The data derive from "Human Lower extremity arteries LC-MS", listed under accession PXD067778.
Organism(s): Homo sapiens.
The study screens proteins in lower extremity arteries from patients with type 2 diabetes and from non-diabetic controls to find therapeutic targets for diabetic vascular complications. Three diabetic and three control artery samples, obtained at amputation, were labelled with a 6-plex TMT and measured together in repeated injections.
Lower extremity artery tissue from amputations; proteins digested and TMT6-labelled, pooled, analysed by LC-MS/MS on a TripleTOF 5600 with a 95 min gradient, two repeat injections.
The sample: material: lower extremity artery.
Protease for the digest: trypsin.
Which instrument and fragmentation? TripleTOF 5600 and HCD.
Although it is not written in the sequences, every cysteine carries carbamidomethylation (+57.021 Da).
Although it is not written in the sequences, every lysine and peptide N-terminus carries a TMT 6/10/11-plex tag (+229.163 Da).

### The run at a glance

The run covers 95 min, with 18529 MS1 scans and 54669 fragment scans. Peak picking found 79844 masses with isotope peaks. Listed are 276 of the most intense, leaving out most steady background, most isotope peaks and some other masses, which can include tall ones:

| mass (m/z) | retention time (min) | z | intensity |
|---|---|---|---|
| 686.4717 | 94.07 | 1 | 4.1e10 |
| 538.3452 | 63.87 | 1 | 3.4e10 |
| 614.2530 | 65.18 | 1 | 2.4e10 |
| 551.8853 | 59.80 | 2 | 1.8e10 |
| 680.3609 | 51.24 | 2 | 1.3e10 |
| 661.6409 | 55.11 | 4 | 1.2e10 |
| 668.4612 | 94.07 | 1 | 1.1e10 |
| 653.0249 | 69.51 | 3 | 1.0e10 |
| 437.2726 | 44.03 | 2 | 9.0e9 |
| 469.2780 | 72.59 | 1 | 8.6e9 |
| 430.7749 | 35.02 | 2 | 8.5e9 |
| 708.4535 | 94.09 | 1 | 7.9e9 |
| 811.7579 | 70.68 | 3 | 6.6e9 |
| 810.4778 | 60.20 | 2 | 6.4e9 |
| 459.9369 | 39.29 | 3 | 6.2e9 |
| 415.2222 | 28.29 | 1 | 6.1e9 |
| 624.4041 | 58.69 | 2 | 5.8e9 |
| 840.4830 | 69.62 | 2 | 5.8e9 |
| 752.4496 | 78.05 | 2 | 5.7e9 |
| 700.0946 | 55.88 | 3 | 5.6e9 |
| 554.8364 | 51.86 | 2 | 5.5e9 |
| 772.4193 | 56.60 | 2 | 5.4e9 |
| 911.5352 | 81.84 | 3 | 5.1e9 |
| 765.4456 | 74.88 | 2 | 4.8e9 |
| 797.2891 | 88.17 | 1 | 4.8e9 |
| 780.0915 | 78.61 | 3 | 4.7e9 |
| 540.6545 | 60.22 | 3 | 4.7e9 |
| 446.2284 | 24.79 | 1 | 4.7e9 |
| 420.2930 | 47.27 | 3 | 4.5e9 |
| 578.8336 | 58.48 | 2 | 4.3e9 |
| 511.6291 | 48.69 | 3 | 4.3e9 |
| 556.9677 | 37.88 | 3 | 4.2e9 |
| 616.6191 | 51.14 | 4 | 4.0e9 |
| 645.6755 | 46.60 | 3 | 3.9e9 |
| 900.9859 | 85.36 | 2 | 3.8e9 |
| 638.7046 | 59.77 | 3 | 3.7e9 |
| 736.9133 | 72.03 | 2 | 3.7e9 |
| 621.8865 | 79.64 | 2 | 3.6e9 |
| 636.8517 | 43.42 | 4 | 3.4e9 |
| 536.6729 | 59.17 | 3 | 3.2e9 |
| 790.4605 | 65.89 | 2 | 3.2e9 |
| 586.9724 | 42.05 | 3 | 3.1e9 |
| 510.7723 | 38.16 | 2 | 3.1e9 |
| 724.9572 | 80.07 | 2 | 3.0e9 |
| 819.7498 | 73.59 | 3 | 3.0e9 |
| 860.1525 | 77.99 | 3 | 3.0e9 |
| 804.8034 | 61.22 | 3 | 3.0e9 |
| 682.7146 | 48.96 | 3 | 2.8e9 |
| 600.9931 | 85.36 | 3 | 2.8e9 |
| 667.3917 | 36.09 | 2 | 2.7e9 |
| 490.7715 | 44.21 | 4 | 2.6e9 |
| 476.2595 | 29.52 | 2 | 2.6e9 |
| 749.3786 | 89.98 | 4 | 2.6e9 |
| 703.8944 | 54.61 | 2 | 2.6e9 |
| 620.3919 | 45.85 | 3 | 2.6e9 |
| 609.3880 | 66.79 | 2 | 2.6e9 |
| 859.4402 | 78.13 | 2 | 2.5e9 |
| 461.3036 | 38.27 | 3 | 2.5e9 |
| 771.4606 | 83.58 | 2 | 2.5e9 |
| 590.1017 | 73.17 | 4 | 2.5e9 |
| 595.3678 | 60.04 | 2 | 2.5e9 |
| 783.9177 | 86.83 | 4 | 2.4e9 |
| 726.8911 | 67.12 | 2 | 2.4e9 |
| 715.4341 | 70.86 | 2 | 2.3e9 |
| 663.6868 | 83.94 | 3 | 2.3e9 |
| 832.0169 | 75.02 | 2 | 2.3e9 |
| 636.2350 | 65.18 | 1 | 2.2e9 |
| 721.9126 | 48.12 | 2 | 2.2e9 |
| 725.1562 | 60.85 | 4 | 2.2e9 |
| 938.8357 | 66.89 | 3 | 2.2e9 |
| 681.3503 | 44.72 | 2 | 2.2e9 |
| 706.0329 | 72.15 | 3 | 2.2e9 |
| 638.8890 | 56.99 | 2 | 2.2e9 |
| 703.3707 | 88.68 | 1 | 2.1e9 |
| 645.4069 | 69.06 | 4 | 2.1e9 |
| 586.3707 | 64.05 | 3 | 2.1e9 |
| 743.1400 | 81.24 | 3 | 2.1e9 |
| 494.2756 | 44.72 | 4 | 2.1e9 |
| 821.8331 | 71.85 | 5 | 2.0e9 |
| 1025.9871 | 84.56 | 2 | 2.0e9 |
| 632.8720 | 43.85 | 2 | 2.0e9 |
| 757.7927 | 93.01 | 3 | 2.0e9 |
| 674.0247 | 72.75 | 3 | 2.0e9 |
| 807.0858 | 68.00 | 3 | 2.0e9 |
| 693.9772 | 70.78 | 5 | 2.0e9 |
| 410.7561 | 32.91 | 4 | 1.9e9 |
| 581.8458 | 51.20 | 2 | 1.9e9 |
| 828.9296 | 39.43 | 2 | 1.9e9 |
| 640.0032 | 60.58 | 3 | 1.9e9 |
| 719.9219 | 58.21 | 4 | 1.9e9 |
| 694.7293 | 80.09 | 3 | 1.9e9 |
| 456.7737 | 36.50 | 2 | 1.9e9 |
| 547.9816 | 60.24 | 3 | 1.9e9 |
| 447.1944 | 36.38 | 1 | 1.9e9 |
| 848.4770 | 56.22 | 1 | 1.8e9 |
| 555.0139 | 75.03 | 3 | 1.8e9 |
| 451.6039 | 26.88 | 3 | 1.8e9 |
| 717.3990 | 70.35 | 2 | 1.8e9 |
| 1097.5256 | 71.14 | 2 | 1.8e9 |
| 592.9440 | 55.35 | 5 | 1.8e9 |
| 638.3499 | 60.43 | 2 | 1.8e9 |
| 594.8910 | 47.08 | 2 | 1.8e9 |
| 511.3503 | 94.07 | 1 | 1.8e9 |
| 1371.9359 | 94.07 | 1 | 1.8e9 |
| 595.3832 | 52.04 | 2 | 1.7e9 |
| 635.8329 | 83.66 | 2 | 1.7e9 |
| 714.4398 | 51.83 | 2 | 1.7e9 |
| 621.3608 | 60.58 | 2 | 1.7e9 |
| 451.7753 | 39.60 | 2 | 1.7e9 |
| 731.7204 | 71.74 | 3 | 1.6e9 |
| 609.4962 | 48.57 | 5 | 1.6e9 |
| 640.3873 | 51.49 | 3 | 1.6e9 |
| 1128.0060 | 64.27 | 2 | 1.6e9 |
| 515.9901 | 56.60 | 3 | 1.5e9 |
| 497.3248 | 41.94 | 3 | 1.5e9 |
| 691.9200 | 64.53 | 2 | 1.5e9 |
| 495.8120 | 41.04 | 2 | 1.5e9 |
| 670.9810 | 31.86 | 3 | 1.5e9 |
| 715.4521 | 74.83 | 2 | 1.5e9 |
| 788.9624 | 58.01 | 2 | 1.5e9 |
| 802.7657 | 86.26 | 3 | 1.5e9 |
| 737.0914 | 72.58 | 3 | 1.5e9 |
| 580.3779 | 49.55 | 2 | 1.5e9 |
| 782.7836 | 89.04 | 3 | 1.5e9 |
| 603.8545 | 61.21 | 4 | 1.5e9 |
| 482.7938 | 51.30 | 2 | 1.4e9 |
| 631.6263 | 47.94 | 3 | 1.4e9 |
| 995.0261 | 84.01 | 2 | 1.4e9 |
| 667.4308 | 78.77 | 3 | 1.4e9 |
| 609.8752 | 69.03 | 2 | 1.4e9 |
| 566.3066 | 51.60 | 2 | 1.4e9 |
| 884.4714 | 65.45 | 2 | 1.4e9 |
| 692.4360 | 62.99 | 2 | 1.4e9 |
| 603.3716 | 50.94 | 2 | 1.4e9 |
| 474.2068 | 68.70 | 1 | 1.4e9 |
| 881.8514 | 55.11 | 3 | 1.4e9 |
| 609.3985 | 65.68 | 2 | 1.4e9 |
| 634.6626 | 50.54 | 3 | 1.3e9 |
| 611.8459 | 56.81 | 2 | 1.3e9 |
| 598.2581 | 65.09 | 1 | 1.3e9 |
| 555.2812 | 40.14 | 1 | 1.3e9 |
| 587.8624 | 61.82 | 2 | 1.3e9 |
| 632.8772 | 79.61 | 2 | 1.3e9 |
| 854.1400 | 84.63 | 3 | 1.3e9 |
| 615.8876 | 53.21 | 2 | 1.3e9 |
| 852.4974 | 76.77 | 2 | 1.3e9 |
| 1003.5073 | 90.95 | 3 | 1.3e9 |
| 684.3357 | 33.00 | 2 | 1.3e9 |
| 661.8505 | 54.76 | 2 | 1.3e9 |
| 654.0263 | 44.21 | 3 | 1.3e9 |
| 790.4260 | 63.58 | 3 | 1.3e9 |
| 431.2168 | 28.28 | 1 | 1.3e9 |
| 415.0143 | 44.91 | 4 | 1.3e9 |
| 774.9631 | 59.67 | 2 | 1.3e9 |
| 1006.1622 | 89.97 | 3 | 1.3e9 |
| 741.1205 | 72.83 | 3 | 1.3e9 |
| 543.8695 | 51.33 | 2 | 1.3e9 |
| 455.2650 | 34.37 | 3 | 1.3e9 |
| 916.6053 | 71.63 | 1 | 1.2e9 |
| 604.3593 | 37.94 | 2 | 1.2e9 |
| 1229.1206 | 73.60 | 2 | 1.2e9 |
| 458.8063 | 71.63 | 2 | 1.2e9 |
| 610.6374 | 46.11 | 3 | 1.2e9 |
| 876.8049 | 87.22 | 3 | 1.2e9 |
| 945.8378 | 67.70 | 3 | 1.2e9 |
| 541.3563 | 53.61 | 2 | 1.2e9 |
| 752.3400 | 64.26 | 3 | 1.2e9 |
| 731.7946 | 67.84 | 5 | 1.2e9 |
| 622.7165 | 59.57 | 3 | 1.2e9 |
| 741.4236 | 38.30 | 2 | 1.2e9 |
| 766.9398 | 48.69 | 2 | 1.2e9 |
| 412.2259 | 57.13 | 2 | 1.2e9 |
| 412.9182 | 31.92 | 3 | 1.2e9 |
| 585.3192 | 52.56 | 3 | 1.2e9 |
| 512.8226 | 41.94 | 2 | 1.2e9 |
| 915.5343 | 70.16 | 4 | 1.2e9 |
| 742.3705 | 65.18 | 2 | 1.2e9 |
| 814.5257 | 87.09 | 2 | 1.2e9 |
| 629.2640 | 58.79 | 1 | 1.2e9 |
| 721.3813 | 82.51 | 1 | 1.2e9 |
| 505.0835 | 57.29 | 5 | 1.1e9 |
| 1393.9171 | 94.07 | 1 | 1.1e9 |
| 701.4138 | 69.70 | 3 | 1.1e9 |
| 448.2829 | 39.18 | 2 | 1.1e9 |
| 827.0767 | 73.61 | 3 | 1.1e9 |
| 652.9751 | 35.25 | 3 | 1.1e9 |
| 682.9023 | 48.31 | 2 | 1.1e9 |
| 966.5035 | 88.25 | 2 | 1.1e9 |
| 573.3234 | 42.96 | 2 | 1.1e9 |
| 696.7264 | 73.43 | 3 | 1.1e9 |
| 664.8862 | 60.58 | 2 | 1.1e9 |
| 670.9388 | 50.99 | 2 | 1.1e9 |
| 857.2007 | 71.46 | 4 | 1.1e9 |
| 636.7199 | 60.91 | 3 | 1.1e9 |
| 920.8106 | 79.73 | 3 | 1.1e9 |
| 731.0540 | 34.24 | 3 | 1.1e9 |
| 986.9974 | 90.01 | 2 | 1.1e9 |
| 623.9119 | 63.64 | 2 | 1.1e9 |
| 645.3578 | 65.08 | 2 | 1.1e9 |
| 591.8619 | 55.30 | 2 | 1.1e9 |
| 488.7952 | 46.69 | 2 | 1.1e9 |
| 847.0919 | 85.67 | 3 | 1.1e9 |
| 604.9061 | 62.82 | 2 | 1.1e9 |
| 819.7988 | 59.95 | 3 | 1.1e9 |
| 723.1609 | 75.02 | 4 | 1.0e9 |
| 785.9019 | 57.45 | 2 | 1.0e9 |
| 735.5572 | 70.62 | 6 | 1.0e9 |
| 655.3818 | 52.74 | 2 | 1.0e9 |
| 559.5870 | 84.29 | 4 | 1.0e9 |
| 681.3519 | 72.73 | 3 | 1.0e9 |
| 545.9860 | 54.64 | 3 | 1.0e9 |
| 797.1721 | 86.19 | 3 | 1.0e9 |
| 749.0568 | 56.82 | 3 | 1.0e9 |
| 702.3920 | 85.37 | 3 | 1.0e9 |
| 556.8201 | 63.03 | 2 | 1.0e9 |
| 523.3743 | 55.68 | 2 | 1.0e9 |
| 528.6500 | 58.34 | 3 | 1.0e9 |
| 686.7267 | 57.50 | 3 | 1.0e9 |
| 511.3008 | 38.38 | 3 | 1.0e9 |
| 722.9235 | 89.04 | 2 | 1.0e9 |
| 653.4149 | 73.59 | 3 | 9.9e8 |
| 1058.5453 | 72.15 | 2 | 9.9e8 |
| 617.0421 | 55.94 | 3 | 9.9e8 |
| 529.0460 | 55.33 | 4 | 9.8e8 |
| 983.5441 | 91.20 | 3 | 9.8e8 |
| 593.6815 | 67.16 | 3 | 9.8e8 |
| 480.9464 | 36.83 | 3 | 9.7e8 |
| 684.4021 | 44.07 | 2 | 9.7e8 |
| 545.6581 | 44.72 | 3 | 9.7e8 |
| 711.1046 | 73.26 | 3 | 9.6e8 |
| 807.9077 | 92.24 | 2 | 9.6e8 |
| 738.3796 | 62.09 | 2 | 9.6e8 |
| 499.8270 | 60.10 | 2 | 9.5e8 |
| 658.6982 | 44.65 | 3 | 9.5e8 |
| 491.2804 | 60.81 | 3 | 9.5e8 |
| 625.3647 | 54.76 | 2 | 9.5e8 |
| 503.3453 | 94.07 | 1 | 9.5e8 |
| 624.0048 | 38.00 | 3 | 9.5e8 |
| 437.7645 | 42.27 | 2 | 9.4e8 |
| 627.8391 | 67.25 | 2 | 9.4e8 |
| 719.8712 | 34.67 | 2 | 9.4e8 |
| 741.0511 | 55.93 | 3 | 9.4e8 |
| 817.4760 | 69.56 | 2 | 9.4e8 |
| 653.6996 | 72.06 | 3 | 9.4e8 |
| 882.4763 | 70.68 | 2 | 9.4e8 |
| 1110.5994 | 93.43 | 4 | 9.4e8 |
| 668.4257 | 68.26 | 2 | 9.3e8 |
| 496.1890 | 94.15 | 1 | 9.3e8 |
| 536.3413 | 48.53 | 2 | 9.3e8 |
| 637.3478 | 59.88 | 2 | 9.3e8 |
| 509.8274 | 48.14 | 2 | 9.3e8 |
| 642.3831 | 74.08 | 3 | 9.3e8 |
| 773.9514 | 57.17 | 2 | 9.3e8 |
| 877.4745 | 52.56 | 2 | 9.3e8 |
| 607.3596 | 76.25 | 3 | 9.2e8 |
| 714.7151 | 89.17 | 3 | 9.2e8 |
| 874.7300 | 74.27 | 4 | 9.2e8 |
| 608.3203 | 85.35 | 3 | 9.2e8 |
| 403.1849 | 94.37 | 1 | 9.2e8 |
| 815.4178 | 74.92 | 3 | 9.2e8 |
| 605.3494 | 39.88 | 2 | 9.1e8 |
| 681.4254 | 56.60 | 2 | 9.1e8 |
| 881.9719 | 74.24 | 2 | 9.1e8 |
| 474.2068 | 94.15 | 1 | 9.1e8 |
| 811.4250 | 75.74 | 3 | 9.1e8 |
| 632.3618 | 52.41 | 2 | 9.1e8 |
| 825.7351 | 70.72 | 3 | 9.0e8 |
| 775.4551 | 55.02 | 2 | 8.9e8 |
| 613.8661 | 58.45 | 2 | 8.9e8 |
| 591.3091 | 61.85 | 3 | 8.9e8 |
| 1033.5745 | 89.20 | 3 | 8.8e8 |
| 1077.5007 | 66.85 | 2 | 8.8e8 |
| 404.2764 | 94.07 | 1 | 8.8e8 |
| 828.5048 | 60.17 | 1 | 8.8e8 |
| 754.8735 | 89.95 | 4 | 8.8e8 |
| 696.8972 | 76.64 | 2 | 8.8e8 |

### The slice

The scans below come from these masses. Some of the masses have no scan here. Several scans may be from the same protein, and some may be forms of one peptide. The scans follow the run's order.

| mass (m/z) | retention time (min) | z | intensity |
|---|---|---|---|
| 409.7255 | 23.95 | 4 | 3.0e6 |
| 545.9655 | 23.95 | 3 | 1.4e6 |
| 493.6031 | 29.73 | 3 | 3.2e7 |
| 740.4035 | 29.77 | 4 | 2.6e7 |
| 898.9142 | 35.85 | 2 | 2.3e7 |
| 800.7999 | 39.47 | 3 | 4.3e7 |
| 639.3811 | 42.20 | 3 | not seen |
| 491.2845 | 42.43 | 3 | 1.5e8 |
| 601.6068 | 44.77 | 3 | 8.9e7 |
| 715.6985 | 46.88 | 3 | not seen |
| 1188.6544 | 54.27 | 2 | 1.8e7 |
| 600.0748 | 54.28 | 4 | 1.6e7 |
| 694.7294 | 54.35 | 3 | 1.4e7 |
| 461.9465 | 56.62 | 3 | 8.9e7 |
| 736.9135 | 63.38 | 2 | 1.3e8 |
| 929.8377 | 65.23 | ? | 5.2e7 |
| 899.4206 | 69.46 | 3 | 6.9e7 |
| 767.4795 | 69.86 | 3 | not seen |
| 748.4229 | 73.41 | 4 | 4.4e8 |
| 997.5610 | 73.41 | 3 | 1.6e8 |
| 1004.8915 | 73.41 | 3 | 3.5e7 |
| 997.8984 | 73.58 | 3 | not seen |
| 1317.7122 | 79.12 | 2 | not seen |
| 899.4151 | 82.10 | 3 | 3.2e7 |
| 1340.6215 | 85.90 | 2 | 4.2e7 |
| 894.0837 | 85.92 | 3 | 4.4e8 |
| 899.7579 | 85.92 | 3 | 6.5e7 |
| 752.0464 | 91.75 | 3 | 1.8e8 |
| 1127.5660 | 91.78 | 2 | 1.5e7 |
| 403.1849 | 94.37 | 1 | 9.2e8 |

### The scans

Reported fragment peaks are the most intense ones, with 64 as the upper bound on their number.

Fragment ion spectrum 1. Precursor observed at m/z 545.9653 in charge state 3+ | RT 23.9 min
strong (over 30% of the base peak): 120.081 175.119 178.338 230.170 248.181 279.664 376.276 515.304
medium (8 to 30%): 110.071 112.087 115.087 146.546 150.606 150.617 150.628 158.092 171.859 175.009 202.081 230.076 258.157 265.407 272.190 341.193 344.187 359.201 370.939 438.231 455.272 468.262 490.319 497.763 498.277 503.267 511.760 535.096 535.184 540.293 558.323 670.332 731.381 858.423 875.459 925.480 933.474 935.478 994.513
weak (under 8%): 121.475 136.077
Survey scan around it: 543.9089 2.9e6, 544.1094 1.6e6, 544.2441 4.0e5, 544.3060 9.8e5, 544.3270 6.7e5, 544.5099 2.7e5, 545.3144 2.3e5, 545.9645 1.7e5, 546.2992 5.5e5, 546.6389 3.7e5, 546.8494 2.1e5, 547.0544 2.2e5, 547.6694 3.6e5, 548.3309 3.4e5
Identified fragments: 112.087 -> immonium R-NH3 | 120.081 -> immonium F | 158.092 -> y1-NH3 | 175.119 -> y1 | 230.170 -> cleaved tag | 258.157 -> y4++ | 279.664 -> b3++ | 341.193 -> int. PSR | 344.187 -> b4++ | 438.231 -> b6++ | 498.277 -> y4-NH3 | 511.760 -> b7++ | 515.304 -> y4 | 540.293 -> prec-NH3+++ | 558.323 -> b3 | 670.332 -> b4-NH3 | 731.381 -> b11++ | 858.423 -> b6-NH3 | 875.459 -> b6
Call: RGN(+0.98)ETSFVPSRR
Assignment confidence: 95%

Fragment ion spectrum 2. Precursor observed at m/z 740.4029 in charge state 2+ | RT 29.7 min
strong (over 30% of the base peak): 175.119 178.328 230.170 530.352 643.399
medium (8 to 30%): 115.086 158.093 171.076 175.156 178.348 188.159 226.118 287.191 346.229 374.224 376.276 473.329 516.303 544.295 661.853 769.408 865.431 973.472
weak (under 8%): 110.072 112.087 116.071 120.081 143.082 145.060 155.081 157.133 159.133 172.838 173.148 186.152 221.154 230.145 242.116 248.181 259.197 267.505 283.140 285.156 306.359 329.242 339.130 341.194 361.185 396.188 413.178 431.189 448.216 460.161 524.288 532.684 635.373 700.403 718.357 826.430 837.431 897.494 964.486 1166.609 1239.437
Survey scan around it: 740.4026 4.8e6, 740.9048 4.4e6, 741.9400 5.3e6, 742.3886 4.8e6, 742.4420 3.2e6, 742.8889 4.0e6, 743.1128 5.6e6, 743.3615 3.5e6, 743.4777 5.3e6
Identified fragments: 112.087 -> immonium R-NH3 | 120.081 -> immonium F | 158.093 -> y1-NH3 | 175.119 -> y1 | 230.170 -> cleaved tag | 259.197 -> a1 | 287.191 -> b1 | 718.357 -> b5 | 837.431 -> a6 | 865.431 -> b6 | 964.486 -> b7
Call: GNETSFVPSRR via the M+1 peak
Assignment confidence: 99%

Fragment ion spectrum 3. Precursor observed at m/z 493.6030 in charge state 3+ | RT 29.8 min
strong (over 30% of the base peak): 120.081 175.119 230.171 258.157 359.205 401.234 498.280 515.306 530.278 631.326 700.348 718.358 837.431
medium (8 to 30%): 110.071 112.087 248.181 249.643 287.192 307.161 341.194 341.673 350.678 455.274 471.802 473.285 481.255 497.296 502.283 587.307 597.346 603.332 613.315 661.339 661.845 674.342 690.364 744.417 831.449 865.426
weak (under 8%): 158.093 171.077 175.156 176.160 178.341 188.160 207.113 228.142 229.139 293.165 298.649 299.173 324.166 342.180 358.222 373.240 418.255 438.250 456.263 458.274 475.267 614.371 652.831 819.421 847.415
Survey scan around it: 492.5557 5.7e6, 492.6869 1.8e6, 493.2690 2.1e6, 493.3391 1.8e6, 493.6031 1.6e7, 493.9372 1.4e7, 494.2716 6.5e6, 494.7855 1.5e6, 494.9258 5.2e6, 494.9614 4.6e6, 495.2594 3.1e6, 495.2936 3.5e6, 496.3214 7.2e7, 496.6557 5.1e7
Compared with scan 1, this peptide measures about 157.09 Da lighter. The peaks in common include that scan's y1, y4 and y4++. Moved by the same mass: that scan's b3 to 401.234 (b2 here), b6 to 718.358 (b5 here).
Identified fragments: 112.087 -> immonium R-NH3 | 120.081 -> immonium F | 158.093 -> y1-NH3 | 175.119 -> y1 | 230.171 -> cleaved tag | 249.643 -> y4-NH3++ | 258.157 -> y4++ | 287.192 -> b1 | 341.194 -> int. PSR | 373.240 -> a2 | 401.234 -> b2 | 418.255 -> y3 | 475.267 -> y8++ | 497.296 -> y4-H2O | 498.280 -> y4-NH3 | 502.283 -> a3 | 515.306 -> y4 | 530.278 -> b3 | 597.346 -> y5-NH3 | 603.332 -> a4 | 613.315 -> b4-H2O | 614.371 -> y5 | 631.326 -> b4 | 690.364 -> a5 | 700.348 -> b5-H2O | 718.358 -> b5 | 744.417 -> y6-NH3 | 831.449 -> y7-NH3 | 837.431 -> a6 | 847.415 -> b6-H2O | 865.426 -> b6
Call: GNETSFVPSRR
Assignment confidence: 99%

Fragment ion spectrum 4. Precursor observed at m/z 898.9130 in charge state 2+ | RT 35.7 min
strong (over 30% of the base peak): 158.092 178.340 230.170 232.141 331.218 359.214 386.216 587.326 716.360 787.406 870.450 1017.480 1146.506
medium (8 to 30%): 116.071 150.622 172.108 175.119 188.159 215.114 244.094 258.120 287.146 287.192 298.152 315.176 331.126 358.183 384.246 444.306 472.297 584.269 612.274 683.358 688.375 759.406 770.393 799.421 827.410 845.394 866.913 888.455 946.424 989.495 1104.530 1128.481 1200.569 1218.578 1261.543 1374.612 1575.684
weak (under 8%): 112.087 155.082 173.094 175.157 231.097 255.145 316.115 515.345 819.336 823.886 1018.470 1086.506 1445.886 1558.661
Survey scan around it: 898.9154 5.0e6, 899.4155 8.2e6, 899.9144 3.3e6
Identified fragments: 112.087 -> immonium R-NH3 | 155.082 -> int. AT-H2O | 158.092 -> y1-NH3 | 173.094 -> int. AT | 175.119 -> y1 | 215.114 -> y2-NH3 | 230.170 -> cleaved tag | 231.097 -> int. TE | 232.141 -> y2 | 244.094 -> int. NE | 315.176 -> y3-CH4SO | 316.115 -> int. DEA | 331.126 -> int. ESN | 331.218 -> a1 | 359.214 -> b1 | 386.216 -> y4-CH4SO | 444.306 -> a2 | 472.297 -> b2 | 587.326 -> b3 | 688.375 -> a4 | 716.360 -> b4 | 759.406 -> a5 | 787.406 -> b5 | 866.913 -> prec-CH4SO++ | 870.450 -> b6-H2O | 888.455 -> b6 | 946.424 -> y9-CH4SO | 1086.506 -> b8-H2O | 1104.530 -> b8 | 1146.506 -> y11-CH4SO | 1200.569 -> b9-H2O | 1218.578 -> b9 | 1374.612 -> y13-CH4SO
Call: ELDEATESNEAM(+15.99)GR
Assignment confidence: 99%

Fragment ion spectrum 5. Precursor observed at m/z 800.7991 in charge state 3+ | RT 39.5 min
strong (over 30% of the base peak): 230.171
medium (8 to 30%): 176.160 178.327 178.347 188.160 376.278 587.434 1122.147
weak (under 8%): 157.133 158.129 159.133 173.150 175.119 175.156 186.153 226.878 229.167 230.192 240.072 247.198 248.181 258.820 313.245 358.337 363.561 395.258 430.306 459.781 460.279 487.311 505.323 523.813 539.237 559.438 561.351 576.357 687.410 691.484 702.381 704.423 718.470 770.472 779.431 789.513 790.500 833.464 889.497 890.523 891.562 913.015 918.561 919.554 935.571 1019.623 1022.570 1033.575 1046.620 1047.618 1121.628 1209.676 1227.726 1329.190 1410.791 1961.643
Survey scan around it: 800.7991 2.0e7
Identified fragments: 230.171 -> cleaved tag | 376.278 -> y1 | 395.258 -> b3++ | 459.781 -> b4++ | 460.279 -> b4++ M+1 | 487.311 -> y2-H2O | 505.323 -> y2 | 523.813 -> b5++ | 559.438 -> a1 | 576.357 -> y3 | 587.434 -> b1 | 704.423 -> y4 | 718.470 -> b2 | 789.513 -> b3 | 833.464 -> y5 | 918.561 -> b4 | 1046.620 -> b5 | 1047.618 -> b5 M+1 | 1209.676 -> b6
Call: KMAEQYKEQAEK via the M+1 peak
Assignment confidence: 99%

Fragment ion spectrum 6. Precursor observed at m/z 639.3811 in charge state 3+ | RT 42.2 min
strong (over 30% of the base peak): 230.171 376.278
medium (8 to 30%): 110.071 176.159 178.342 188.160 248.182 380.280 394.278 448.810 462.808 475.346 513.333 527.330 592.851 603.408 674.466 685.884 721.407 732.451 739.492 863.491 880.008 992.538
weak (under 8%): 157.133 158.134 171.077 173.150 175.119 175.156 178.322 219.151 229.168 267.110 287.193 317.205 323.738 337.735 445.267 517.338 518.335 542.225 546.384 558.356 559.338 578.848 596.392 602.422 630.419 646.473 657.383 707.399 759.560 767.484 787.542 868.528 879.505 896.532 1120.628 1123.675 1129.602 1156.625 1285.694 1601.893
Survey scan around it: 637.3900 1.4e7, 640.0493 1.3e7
Identified fragments: 110.071 -> immonium H | 230.171 -> cleaved tag | 267.110 -> int. HE | 317.205 -> b1 | 337.735 -> b2++ | 376.278 -> y1 | 394.278 -> b3++ | 462.808 -> b4++ | 475.346 -> y2 | 527.330 -> b5++ | 546.384 -> y3 | 592.851 -> b6++ | 603.408 -> y4 | 646.473 -> a2 | 657.383 -> b7++ | 674.466 -> b2 | 685.884 -> b8++ | 721.407 -> b9++ | 732.451 -> y5 | 759.560 -> a3 | 787.542 -> b3 | 863.491 -> y6 | 992.538 -> y7 | 1129.602 -> y8
Call: SKLHEMEGAVK
Assignment confidence: 99%

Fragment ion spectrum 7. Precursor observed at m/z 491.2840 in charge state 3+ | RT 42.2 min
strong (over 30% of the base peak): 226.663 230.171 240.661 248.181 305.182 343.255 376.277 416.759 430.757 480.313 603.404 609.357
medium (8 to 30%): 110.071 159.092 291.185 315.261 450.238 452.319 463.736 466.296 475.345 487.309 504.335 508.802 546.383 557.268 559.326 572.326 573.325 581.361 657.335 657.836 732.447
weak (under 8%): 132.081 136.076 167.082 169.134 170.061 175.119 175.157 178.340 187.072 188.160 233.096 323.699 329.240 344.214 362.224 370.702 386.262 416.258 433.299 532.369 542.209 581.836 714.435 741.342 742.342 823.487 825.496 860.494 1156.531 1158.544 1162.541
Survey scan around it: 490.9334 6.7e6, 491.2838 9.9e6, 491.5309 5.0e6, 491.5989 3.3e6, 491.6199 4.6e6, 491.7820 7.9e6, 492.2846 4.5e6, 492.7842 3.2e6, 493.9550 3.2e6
Relative to scan 6, this peptide measures about 444.29 Da lighter. Recurring here: that scan's y1, y2, y3, y4 and y5. Moved by the same mass, divided by the ion's charge: that scan's b3 to 343.255 (b1 here), b4++ to 240.661 (b2++ here), b5++ to 305.182 (b3++ here), b6++ to 370.702 (b4++ here), b8++ to 463.736 (b6++ here).
Identified fragments: 110.071 -> immonium H | 187.072 -> int. EG | 230.171 -> cleaved tag | 240.661 -> b2++ | 305.182 -> b3++ | 315.261 -> a1 | 343.255 -> b1 | 370.702 -> b4++ | 376.277 -> y1 | 452.319 -> a2 | 463.736 -> b6++ | 475.345 -> y2 | 480.313 -> b2 | 546.383 -> y3 | 581.361 -> a3 | 603.404 -> y4 | 609.357 -> b3 | 714.435 -> y5-H2O | 732.447 -> y5
Call: LHEMEGAVK
Assignment confidence: 99%

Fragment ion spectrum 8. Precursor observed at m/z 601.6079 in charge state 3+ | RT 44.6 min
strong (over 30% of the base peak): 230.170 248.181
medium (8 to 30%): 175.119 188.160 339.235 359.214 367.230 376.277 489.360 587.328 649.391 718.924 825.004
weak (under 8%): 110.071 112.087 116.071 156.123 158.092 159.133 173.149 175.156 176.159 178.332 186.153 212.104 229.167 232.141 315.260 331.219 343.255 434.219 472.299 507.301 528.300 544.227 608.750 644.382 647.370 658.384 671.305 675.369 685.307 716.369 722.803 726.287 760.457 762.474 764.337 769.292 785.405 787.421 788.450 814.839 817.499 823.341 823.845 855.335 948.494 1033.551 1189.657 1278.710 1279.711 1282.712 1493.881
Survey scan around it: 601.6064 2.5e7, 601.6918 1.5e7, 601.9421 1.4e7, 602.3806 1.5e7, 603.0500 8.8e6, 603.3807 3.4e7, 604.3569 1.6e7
Compared with scan 4, the neutral mass is about 5.99 Da heavier. Recurring here: that scan's b1, b2, b3, b4, y1 and y2.
Identified fragments: 112.087 -> immonium R-NH3 | 158.092 -> y1-NH3 | 175.119 -> y1 | 230.170 -> cleaved tag | 232.141 -> y2 | 331.219 -> a1 | 359.214 -> b1 | 434.219 -> y4 | 472.299 -> b2 | 544.227 -> y10++ | 587.328 -> b3 | 608.750 -> y11++ | 716.369 -> b4 | 722.803 -> y13++ | 764.337 -> y7
Call: ELDEATESNEAMGR with a sodium ion in place of a proton (+21.982 Da); the site is not settled
Assignment confidence: 90%

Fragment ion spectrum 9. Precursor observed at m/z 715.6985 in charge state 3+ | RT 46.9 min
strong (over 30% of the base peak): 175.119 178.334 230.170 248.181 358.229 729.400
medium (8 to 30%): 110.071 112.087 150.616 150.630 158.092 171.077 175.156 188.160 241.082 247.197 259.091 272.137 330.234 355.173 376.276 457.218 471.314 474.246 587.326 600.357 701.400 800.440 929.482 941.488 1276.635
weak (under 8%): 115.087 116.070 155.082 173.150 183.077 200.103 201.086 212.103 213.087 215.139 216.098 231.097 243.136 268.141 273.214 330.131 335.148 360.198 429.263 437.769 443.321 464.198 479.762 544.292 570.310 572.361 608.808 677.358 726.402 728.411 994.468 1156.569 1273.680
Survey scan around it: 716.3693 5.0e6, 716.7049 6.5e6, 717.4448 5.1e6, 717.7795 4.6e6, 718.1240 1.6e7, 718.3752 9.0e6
Identified fragments: 112.087 -> immonium R-NH3 | 158.092 -> y1-NH3 | 175.119 -> y1 | 183.077 -> int. EA-H2O | 201.086 -> int. EA | 215.139 -> int. LE-CO | 216.098 -> int. SQ | 230.170 -> cleaved tag | 231.097 -> int. EE-CO | 241.082 -> int. EE-H2O | 243.136 -> int. LE | 259.091 -> int. EE | 272.137 -> y2-NH3 | 330.131 -> int. EEA | 330.234 -> a1 | 358.229 -> b1 | 360.198 -> y3 | 443.321 -> a2 | 457.218 -> y4-NH3 | 471.314 -> b2 | 474.246 -> y4 | 479.762 -> y8++ | 544.292 -> y9++ | 570.310 -> y5-NH3 | 572.361 -> a3 | 587.326 -> y5 | 600.357 -> b3 | 608.808 -> y10++ | 701.400 -> a4 | 726.402 -> y6-NH3 | 729.400 -> b4 | 800.440 -> b5 | 929.482 -> b6 | 941.488 -> y8-NH3
Call: QLEEAEEESQRINANR
Assignment confidence: 99%

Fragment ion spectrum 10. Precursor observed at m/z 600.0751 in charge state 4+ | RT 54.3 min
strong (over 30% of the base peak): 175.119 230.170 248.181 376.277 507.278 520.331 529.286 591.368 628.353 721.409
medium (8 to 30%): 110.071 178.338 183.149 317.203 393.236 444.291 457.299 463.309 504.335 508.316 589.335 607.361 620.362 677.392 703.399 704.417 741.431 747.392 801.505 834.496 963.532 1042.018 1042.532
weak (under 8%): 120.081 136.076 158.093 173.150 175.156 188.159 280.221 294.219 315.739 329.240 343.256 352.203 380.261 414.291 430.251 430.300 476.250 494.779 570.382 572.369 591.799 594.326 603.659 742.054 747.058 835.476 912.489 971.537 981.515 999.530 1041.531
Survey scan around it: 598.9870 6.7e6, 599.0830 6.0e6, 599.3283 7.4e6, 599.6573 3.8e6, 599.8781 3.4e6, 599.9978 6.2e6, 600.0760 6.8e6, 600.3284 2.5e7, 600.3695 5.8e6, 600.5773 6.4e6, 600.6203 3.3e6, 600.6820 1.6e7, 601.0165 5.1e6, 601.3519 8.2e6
Identified fragments: 158.093 -> y1-NH3 | 175.119 -> y1 | 230.170 -> cleaved tag | 294.219 -> b1++ | 380.261 -> b3++ | 444.291 -> b4++ | 476.250 -> y4 | 508.316 -> b5++ | 589.335 -> y5
Call: KATQQAEQLSNELATER + a sodium ion in place of a proton (+21.982 Da) (site open)
Assignment confidence: 40%
Runners-up: something else, 60%

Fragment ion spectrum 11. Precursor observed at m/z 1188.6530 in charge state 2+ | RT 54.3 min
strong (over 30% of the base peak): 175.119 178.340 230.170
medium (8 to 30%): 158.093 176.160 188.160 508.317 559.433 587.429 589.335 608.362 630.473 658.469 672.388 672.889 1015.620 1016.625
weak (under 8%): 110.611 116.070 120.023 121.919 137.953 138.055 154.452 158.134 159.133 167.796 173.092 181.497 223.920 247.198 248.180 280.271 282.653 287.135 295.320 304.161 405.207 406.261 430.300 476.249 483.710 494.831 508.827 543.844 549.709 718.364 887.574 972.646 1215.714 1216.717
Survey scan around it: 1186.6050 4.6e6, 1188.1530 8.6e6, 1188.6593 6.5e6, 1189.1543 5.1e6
Identified fragments: 158.093 -> y1-NH3 | 175.119 -> y1 | 230.170 -> cleaved tag | 287.135 -> y2-NH3 | 304.161 -> y2 | 405.207 -> y3 | 476.249 -> y4 | 559.433 -> a1 | 587.429 -> b1 | 589.335 -> y5 | 630.473 -> a2 | 658.469 -> b2 | 672.388 -> b8++ | 672.889 -> b8++ M+1 | 718.364 -> y6 | 887.574 -> b4 | 1015.620 -> b5 | 1016.625 -> b5 M+1 | 1215.714 -> b7 | 1216.717 -> b7 M+1
Call: KATQQAEQLSNELATER via the M+1 peak
Assignment confidence: 98%

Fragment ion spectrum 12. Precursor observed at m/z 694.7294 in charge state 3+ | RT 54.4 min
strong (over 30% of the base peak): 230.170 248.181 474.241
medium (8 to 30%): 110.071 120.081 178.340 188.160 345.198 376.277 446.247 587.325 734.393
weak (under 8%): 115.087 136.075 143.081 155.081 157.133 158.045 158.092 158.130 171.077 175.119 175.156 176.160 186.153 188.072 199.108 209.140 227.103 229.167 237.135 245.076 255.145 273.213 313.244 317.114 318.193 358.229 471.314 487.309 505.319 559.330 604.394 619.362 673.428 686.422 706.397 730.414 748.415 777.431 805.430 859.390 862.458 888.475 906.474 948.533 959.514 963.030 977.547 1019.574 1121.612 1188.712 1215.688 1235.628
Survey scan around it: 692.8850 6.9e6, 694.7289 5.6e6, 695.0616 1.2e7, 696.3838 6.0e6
Identified fragments: 120.081 -> immonium F | 230.170 -> cleaved tag | 345.198 -> b1 | 376.277 -> y1 | 446.247 -> a2 | 474.241 -> b2 | 487.309 -> y2-H2O | 505.319 -> y2 | 559.330 -> a3 | 587.325 -> b3 | 619.362 -> y3 | 706.397 -> a4 | 734.393 -> b4 | 777.431 -> a5 | 805.430 -> b5 | 888.475 -> b6-H2O | 906.474 -> b6 | 959.514 -> b7-H2O
Call: DEIFATAKENEK
Assignment confidence: 99%

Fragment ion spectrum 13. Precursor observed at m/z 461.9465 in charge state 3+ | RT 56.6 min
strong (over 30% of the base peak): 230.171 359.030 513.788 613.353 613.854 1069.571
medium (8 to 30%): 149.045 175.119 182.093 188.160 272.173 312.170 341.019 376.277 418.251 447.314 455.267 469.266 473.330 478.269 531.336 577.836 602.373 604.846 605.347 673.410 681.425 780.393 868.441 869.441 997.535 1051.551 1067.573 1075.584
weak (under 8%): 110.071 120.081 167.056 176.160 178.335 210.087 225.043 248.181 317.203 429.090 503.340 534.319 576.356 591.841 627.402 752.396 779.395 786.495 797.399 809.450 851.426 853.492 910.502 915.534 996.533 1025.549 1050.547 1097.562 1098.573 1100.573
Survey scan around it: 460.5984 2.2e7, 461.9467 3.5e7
Identified fragments: 230.171 -> cleaved tag | 317.203 -> b1 | 376.277 -> y1 | 418.251 -> b2 | 447.314 -> y2 | 503.340 -> a3 | 531.336 -> b3 | 534.319 -> y8++ | 602.373 -> b4 | 673.410 -> b5 | 786.495 -> b6 | 853.492 -> y6
Call: STIAALEAK + a sodium ion in place of a proton (+21.982 Da) (site open)
Assignment confidence: 40%
Runners-up: something else, 60%

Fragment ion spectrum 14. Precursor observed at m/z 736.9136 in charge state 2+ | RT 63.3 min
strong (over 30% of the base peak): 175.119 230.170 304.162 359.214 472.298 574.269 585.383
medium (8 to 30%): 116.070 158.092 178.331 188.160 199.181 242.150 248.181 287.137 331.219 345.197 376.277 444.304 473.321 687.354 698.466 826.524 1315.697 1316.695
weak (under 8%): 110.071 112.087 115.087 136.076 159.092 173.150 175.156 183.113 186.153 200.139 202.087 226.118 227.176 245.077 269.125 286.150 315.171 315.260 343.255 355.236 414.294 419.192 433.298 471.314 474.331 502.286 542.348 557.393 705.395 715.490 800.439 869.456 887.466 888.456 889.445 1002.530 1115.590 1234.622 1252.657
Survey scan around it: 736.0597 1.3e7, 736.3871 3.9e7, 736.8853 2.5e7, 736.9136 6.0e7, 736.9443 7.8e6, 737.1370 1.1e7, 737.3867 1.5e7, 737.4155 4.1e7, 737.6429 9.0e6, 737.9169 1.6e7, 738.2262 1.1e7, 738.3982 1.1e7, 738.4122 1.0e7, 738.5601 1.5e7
Identified fragments: 112.087 -> immonium R-NH3 | 158.092 -> y1-NH3 | 175.119 -> y1 | 199.181 -> int. IL-CO | 227.176 -> int. IL | 230.170 -> cleaved tag | 242.150 -> int. LQ | 245.077 -> int. ED | 286.150 -> y2-H2O | 287.137 -> y2-NH3 | 304.162 -> y2 | 331.219 -> a1 | 355.236 -> int. LLQ | 359.214 -> b1 | 419.192 -> y3 | 444.304 -> a2 | 472.298 -> b2 | 557.393 -> a3 | 585.383 -> b3 | 698.466 -> b4 | 826.524 -> b5
Call: EILLQVEDER
Assignment confidence: 99%

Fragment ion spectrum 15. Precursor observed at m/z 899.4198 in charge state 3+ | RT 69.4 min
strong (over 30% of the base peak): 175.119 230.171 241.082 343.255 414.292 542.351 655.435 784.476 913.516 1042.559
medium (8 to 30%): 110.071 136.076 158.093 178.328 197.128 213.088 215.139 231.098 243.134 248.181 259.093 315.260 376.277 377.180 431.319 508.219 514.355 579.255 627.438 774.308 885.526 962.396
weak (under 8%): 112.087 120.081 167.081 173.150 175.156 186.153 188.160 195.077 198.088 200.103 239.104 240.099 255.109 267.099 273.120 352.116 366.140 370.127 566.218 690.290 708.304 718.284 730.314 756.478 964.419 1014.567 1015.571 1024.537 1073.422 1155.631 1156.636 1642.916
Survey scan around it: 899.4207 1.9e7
Identified fragments: 112.087 -> immonium R-NH3 | 158.093 -> y1-NH3 | 175.119 -> y1 | 200.103 -> int. AQ | 215.139 -> int. LE-CO | 230.171 -> cleaved tag | 231.098 -> int. EE-CO | 241.082 -> int. EE-H2O | 243.134 -> int. LE | 259.093 -> int. EE | 273.120 -> y2-NH3 | 315.260 -> a1 | 343.255 -> b1 | 377.180 -> y3 | 414.292 -> b2 | 508.219 -> y4 | 514.355 -> a3 | 542.351 -> b3 | 579.255 -> y5 | 627.438 -> a4 | 655.435 -> b4 | 690.290 -> y6-H2O | 708.304 -> y6 | 756.478 -> a5 | 784.476 -> b5 | 885.526 -> a6 | 913.516 -> b6 | 962.396 -> y9-CH4SO | 1014.567 -> a7 | 1015.571 -> a7 M+1 | 1042.559 -> b7
Call: IAQLEEELEEEQGNM(+15.99)EAMSDR
Assignment confidence: 90%

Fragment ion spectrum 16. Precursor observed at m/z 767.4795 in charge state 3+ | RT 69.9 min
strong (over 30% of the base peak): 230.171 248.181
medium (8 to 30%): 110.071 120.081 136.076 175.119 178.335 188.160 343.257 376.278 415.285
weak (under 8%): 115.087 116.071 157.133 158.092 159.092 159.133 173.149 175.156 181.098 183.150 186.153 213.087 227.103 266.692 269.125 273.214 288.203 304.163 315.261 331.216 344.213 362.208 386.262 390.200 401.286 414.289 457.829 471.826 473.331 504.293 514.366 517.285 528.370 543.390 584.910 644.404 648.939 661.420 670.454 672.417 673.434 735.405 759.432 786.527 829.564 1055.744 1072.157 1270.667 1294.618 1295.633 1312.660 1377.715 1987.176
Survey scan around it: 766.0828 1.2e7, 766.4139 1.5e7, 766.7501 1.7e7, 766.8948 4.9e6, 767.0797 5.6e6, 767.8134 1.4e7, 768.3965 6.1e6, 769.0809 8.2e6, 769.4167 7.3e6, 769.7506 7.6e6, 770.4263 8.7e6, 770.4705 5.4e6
Identified fragments: 230.171 -> cleaved tag | 266.692 -> y2++ | 315.261 -> a1 | 331.216 -> y3++ | 343.257 -> b1 | 376.278 -> y1 | 415.285 -> b3++ | 471.826 -> b4++ | 528.370 -> b5++ | 584.910 -> b6++ | 644.404 -> y3-NH3 | 648.939 -> b7++ | 661.420 -> y3 | 759.432 -> y4-NH3 | 829.564 -> b3 | 1055.744 -> b5
Call: LKEILLQVEDERK
Assignment confidence: 99%

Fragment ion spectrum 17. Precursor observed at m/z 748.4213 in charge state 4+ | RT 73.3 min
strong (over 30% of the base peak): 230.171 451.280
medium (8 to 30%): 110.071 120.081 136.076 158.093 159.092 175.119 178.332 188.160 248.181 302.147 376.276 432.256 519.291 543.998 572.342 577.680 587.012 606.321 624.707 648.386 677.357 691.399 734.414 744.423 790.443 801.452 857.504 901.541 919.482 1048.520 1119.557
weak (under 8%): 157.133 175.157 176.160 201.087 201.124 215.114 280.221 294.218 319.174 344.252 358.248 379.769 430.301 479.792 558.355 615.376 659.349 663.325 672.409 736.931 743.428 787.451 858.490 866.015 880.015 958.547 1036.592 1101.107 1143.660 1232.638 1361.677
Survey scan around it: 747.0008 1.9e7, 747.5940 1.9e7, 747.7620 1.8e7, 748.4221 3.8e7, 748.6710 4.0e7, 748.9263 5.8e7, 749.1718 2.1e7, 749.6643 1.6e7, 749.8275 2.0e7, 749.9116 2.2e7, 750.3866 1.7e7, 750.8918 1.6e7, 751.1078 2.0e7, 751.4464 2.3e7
Identified fragments: 158.093 -> y1-NH3 | 175.119 -> y1 | 201.087 -> int. AE | 201.124 -> int. SL | 215.114 -> y2-NH3 | 230.171 -> cleaved tag | 294.218 -> b1++ | 302.147 -> y3-NH3 | 319.174 -> y3 | 358.248 -> b2++ | 432.256 -> y4 | 451.280 -> b4++ | 519.291 -> y5 | 543.998 -> b8+++ | 572.342 -> b6++ | 587.012 -> b9+++ | 606.321 -> y6 | 624.707 -> b10+++ | 648.386 -> b11+++ | 659.349 -> y7-H2O | 677.357 -> y7 | 691.399 -> b12+++ | 734.414 -> b13+++ | 790.443 -> y8 | 880.015 -> b9++ | 901.541 -> b4 | 919.482 -> y9 | 1036.592 -> b12++ | 1048.520 -> y10 | 1101.107 -> b13++ | 1119.557 -> y11 | 1232.638 -> y12 | 1361.677 -> y13
Call: KQADLEKEELAEELASSLSGR
Assignment confidence: 99%

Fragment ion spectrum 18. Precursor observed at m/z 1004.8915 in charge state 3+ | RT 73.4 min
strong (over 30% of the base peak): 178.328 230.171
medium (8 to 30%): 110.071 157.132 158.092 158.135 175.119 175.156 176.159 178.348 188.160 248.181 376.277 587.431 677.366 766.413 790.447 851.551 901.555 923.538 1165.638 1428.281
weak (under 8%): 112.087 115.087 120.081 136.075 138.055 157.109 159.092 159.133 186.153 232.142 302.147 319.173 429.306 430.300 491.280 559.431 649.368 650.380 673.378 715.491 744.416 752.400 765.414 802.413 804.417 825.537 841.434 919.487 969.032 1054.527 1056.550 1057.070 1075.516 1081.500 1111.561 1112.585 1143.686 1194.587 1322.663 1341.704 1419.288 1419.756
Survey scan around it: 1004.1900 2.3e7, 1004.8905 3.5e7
Compared with scan 17, the neutral mass is about 22.00 Da heavier. The peaks in common include scan 17's b4, y1, y3, y7, y8 and y9.
Identified fragments: 112.087 -> immonium R-NH3 | 157.109 -> y1-H2O | 158.092 -> y1-NH3 | 175.119 -> y1 | 230.171 -> cleaved tag | 232.142 -> y2 | 302.147 -> y3-NH3 | 319.173 -> y3 | 559.431 -> a1 | 587.431 -> b1 | 677.366 -> y7 | 715.491 -> b2 | 790.447 -> y8 | 901.555 -> b4 | 919.487 -> y9 | 1056.550 -> y17++ | 1419.756 -> b20++
Call: KQADLEKEELAEELASSLSGR with a sodium ion in place of a proton (+21.982 Da) (unlocalised)
Assignment confidence: 90%

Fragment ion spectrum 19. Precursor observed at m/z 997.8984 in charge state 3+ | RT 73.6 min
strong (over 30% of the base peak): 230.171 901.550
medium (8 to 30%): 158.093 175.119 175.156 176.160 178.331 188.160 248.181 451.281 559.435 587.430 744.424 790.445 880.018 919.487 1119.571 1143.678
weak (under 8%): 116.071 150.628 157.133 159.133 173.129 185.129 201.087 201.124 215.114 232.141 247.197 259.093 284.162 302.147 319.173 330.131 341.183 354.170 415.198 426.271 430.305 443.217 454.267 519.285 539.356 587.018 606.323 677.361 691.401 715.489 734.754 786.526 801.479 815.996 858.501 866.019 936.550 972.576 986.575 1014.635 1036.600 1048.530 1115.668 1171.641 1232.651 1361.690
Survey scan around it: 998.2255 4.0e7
Identified fragments: 157.133 -> int. LA-CO | 158.093 -> y1-NH3 | 173.129 -> int. SL-CO | 175.119 -> y1 | 185.129 -> int. LA | 201.087 -> int. AE | 201.124 -> int. SL | 215.114 -> y2-NH3 | 230.171 -> cleaved tag | 232.141 -> y2 | 259.093 -> int. EE | 302.147 -> y3-NH3 | 319.173 -> y3 | 330.131 -> int. AEE | 443.217 -> int. EELA | 451.281 -> b4++ | 519.285 -> y5 | 559.435 -> a1 | 587.430 -> b1 | 606.323 -> y6 | 677.361 -> y7 | 715.489 -> b2 | 786.526 -> b3 | 790.445 -> y8 | 880.018 -> b9++ | 901.550 -> b4 | 919.487 -> y9 | 936.550 -> b10++ | 1014.635 -> b5 | 1036.600 -> b12++ | 1048.530 -> y10 | 1119.571 -> y11 | 1143.678 -> b6 | 1232.651 -> y12 | 1361.690 -> y13
Call: KQADLEKEELAEELASSLSGR via the M+1 peak
Assignment confidence: 99%

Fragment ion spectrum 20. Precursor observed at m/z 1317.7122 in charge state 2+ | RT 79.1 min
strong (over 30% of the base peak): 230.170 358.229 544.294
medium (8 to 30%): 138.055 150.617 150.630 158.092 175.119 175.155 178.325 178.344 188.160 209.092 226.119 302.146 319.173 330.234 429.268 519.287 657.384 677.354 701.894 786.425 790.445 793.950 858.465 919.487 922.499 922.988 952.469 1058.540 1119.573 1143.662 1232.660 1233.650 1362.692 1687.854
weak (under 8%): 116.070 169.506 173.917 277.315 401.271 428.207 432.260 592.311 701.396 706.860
Identified fragments: 158.092 -> y1-NH3 | 175.119 -> y1 | 230.170 -> cleaved tag | 302.146 -> y3-NH3 | 319.173 -> y3 | 330.234 -> a1 | 358.229 -> b1 | 401.271 -> a2 | 429.268 -> b2 | 432.260 -> y4 | 519.287 -> y5 | 544.294 -> b3 | 657.384 -> b4 | 677.354 -> y7 | 786.425 -> b5 | 790.445 -> y8 | 919.487 -> y9 | 922.499 -> b12++ | 1119.573 -> y11 | 1143.662 -> b6 | 1232.660 -> y12
Call: QADLEKEELAEELASSLSGR via the M+1 peak
Assignment confidence: 99%

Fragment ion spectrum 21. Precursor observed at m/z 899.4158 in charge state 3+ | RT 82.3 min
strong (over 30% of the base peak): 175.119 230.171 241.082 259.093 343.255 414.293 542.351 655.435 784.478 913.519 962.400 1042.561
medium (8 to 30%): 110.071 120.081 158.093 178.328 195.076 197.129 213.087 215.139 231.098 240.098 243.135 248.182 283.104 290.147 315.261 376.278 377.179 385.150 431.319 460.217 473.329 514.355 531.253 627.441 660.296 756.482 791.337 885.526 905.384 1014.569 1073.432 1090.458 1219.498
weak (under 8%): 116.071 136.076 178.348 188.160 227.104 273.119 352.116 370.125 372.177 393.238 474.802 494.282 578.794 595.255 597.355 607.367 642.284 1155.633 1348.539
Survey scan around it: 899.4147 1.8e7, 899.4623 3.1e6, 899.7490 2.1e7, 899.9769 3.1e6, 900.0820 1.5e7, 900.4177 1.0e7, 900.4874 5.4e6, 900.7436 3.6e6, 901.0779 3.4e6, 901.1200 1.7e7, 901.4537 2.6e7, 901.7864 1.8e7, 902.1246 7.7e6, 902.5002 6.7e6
Same precursor as scan 15, but 13 min later. A modification may sit on another residue here, which would move the fragments between the two sites. Recurring here: scan 15's b2, b3, b4, b5, b6, b7, y1 and y3.
Identified fragments: 158.093 -> y1-NH3 | 175.119 -> y1 | 215.139 -> int. LE-CO | 230.171 -> cleaved tag | 231.098 -> int. EE-CO | 241.082 -> int. EE-H2O | 243.135 -> int. LE | 259.093 -> int. EE | 273.119 -> y2-NH3 | 290.147 -> y2 | 315.261 -> a1 | 343.255 -> b1 | 372.177 -> int. LEE | 377.179 -> y3 | 414.293 -> b2 | 460.217 -> y4-CH4SO | 514.355 -> a3 | 531.253 -> y5-CH4SO | 542.351 -> b3 | 595.255 -> y5 | 627.441 -> a4 | 655.435 -> b4 | 660.296 -> y6-CH4SO | 756.482 -> a5 | 784.478 -> b5 | 791.337 -> y7-CH4SO | 885.526 -> a6 | 905.384 -> y8-CH4SO | 913.519 -> b6 | 962.400 -> y9-CH4SO | 1014.569 -> a7 | 1042.561 -> b7 | 1090.458 -> y10-CH4SO | 1219.498 -> y11-CH4SO | 1348.539 -> y12-CH4SO
Call: IAQLEEELEEEQGNMEAM(+15.99)SDR
Assignment confidence: 75%
Runners-up: IAQLEEELEEEQGNM(+15.99)EAMSDR, 20%
Localization is not certain.

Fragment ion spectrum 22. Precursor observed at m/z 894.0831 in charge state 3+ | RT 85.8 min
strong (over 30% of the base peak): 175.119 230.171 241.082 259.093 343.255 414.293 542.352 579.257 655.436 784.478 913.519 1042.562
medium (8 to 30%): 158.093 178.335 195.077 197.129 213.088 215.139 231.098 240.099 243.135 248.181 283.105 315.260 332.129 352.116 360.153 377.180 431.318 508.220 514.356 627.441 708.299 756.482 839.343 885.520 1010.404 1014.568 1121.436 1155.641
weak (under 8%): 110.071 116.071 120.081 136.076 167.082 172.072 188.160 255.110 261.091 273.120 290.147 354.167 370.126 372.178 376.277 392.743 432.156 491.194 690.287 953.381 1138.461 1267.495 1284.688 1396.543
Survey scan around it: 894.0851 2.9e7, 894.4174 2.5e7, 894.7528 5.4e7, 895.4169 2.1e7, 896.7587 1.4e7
Compared with scan 15, the neutral mass is about 16.01 Da lighter. Recurring here: scan 15's b5, b6, b7, y1, y3, y4, y5 and y6.
Identified fragments: 158.093 -> y1-NH3 | 172.072 -> int. GN | 175.119 -> y1 | 215.139 -> int. LE-CO | 230.171 -> cleaved tag | 231.098 -> int. EE-CO | 241.082 -> int. EE-H2O | 243.135 -> int. LE | 259.093 -> int. EE | 261.091 -> int. ME | 273.120 -> y2-NH3 | 290.147 -> y2 | 315.260 -> a1 | 332.129 -> int. MEA | 343.255 -> b1 | 354.167 -> int. LEE-H2O | 360.153 -> y3-NH3 | 372.178 -> int. LEE | 377.180 -> y3 | 414.293 -> b2 | 432.156 -> int. GNME | 491.194 -> y4-NH3 | 508.220 -> y4 | 514.356 -> a3 | 542.352 -> b3 | 579.257 -> y5 | 627.441 -> a4 | 655.436 -> b4 | 690.287 -> y6-H2O | 708.299 -> y6 | 756.482 -> a5 | 784.478 -> b5 | 839.343 -> y7 | 885.520 -> a6 | 913.519 -> b6 | 953.381 -> y8 | 1010.404 -> y9 | 1014.568 -> a7 | 1042.562 -> b7 | 1121.436 -> y10-NH3 | 1138.461 -> y10 | 1155.641 -> b8 | 1267.495 -> y11 | 1284.688 -> b9 | 1396.543 -> y12
Call: IAQLEEELEEEQGNMEAMSDR
Assignment confidence: 99%

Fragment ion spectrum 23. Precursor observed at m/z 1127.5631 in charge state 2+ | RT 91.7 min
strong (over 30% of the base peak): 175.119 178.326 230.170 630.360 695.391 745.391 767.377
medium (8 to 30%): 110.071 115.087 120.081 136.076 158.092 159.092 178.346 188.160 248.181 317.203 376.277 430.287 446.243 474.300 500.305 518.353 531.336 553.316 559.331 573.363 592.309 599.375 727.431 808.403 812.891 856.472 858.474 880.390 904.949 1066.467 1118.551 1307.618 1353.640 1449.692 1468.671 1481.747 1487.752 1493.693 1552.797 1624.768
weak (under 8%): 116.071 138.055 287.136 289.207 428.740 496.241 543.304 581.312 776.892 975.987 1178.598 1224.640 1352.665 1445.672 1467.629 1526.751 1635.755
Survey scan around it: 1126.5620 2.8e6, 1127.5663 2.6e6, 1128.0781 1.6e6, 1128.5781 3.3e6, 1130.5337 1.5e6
Identified fragments: 158.092 -> y1-NH3 | 175.119 -> y1 | 230.170 -> cleaved tag | 287.136 -> y2-NH3 | 289.207 -> a1 | 317.203 -> b1 | 430.287 -> b2 | 446.243 -> y4 | 531.336 -> a3 | 559.331 -> b3 | 630.360 -> b4 | 745.391 -> b5 | 767.377 -> y7 | 812.891 -> y14++ | 858.474 -> b6 | 1118.551 -> prec-H2O++ | 1487.752 -> b11 | 1624.768 -> b12
Call: SLEADLMQLQEDLAAAER + a sodium ion in place of a proton (+21.982 Da) (site open)
Assignment confidence: 90%

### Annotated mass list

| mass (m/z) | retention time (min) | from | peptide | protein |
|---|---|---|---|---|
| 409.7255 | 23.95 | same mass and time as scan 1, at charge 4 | RGN(+0.98)ETSFVPSRR | MYH11 |
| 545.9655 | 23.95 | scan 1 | RGN(+0.98)ETSFVPSRR | MYH11 |
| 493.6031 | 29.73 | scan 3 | GNETSFVPSRR | MYH11 |
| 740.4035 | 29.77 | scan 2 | GNETSFVPSRR via the M+1 peak | MYH11 |
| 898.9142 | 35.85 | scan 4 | ELDEATESNEAM(+15.99)GR | MYH11 |
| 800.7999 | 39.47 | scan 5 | KMAEQYKEQAEK via the M+1 peak | MYH11 |
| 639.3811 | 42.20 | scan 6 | SKLHEMEGAVK | MYH11 |
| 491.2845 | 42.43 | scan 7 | LHEMEGAVK | MYH11 |
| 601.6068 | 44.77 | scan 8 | ELDEATESNEAMGR + a sodium ion in place of a proton (+21.982 Da) (site open) | MYH11 |
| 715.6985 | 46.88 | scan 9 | QLEEAEEESQRINANR | MYH11 |
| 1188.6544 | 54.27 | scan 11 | KATQQAEQLSNELATER via the M+1 peak | MYH11 |
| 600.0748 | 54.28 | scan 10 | KATQQAEQLSNELATER, carrying a sodium ion in place of a proton (+21.982 Da) at an undetermined site (only a guess) | MYH11, if the peptide is right |
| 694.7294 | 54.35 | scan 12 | DEIFATAKENEK | MYH11 |
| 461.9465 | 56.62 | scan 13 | STIAALEAK with a sodium ion in place of a proton (+21.982 Da); the site is not settled (only a guess) | MYH11, if the peptide is right |
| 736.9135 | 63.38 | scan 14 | EILLQVEDER | MYH11 |
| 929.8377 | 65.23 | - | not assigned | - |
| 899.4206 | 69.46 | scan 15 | IAQLEEELEEEQGNM(+15.99)EAMSDR | MYH11 |
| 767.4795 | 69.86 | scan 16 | LKEILLQVEDERK | MYH11 |
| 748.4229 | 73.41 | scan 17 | KQADLEKEELAEELASSLSGR | MYH11 |
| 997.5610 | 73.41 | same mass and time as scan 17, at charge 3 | KQADLEKEELAEELASSLSGR | MYH11 |
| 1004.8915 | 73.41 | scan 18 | KQADLEKEELAEELASSLSGR with a sodium ion in place of a proton (+21.982 Da) (unlocalised) | MYH11 |
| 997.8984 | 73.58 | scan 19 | KQADLEKEELAEELASSLSGR via the M+1 peak | MYH11 |
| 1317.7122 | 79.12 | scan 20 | QADLEKEELAEELASSLSGR via the M+1 peak | MYH11 |
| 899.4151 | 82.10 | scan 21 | IAQLEEELEEEQGNMEAM(+15.99)SDR (site uncertain) | MYH11 |
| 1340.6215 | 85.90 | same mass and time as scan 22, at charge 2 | IAQLEEELEEEQGNMEAMSDR | MYH11 |
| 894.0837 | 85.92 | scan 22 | IAQLEEELEEEQGNMEAMSDR | MYH11 |
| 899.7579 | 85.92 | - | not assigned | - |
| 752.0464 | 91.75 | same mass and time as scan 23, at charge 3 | SLEADLMQLQEDLAAAER with a sodium ion in place of a proton (+21.982 Da); the site is not settled | MYH11 |
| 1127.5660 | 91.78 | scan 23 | SLEADLMQLQEDLAAAER with a sodium ion in place of a proton (+21.982 Da) (unlocalised) | MYH11 |
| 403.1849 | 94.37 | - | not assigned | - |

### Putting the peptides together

- Scans 1, 2, 3, 4, 5, 6, 7, 8, 9, 11, 12, 14, 15, 16, 17, 18, 19, 20, 21, 22 and 23: 15 peptides of Myosin-11 (MYH11, P35749). These scans cover residues 1669-1680, 1684-1701, 1704-1724, 1738-1758, 1761-1777, 1799-1809, 1851-1874, 1885-1900, 1906-1919 and 1930-1941 of its 1972 residues. Scans 10 and 13 may belong here too.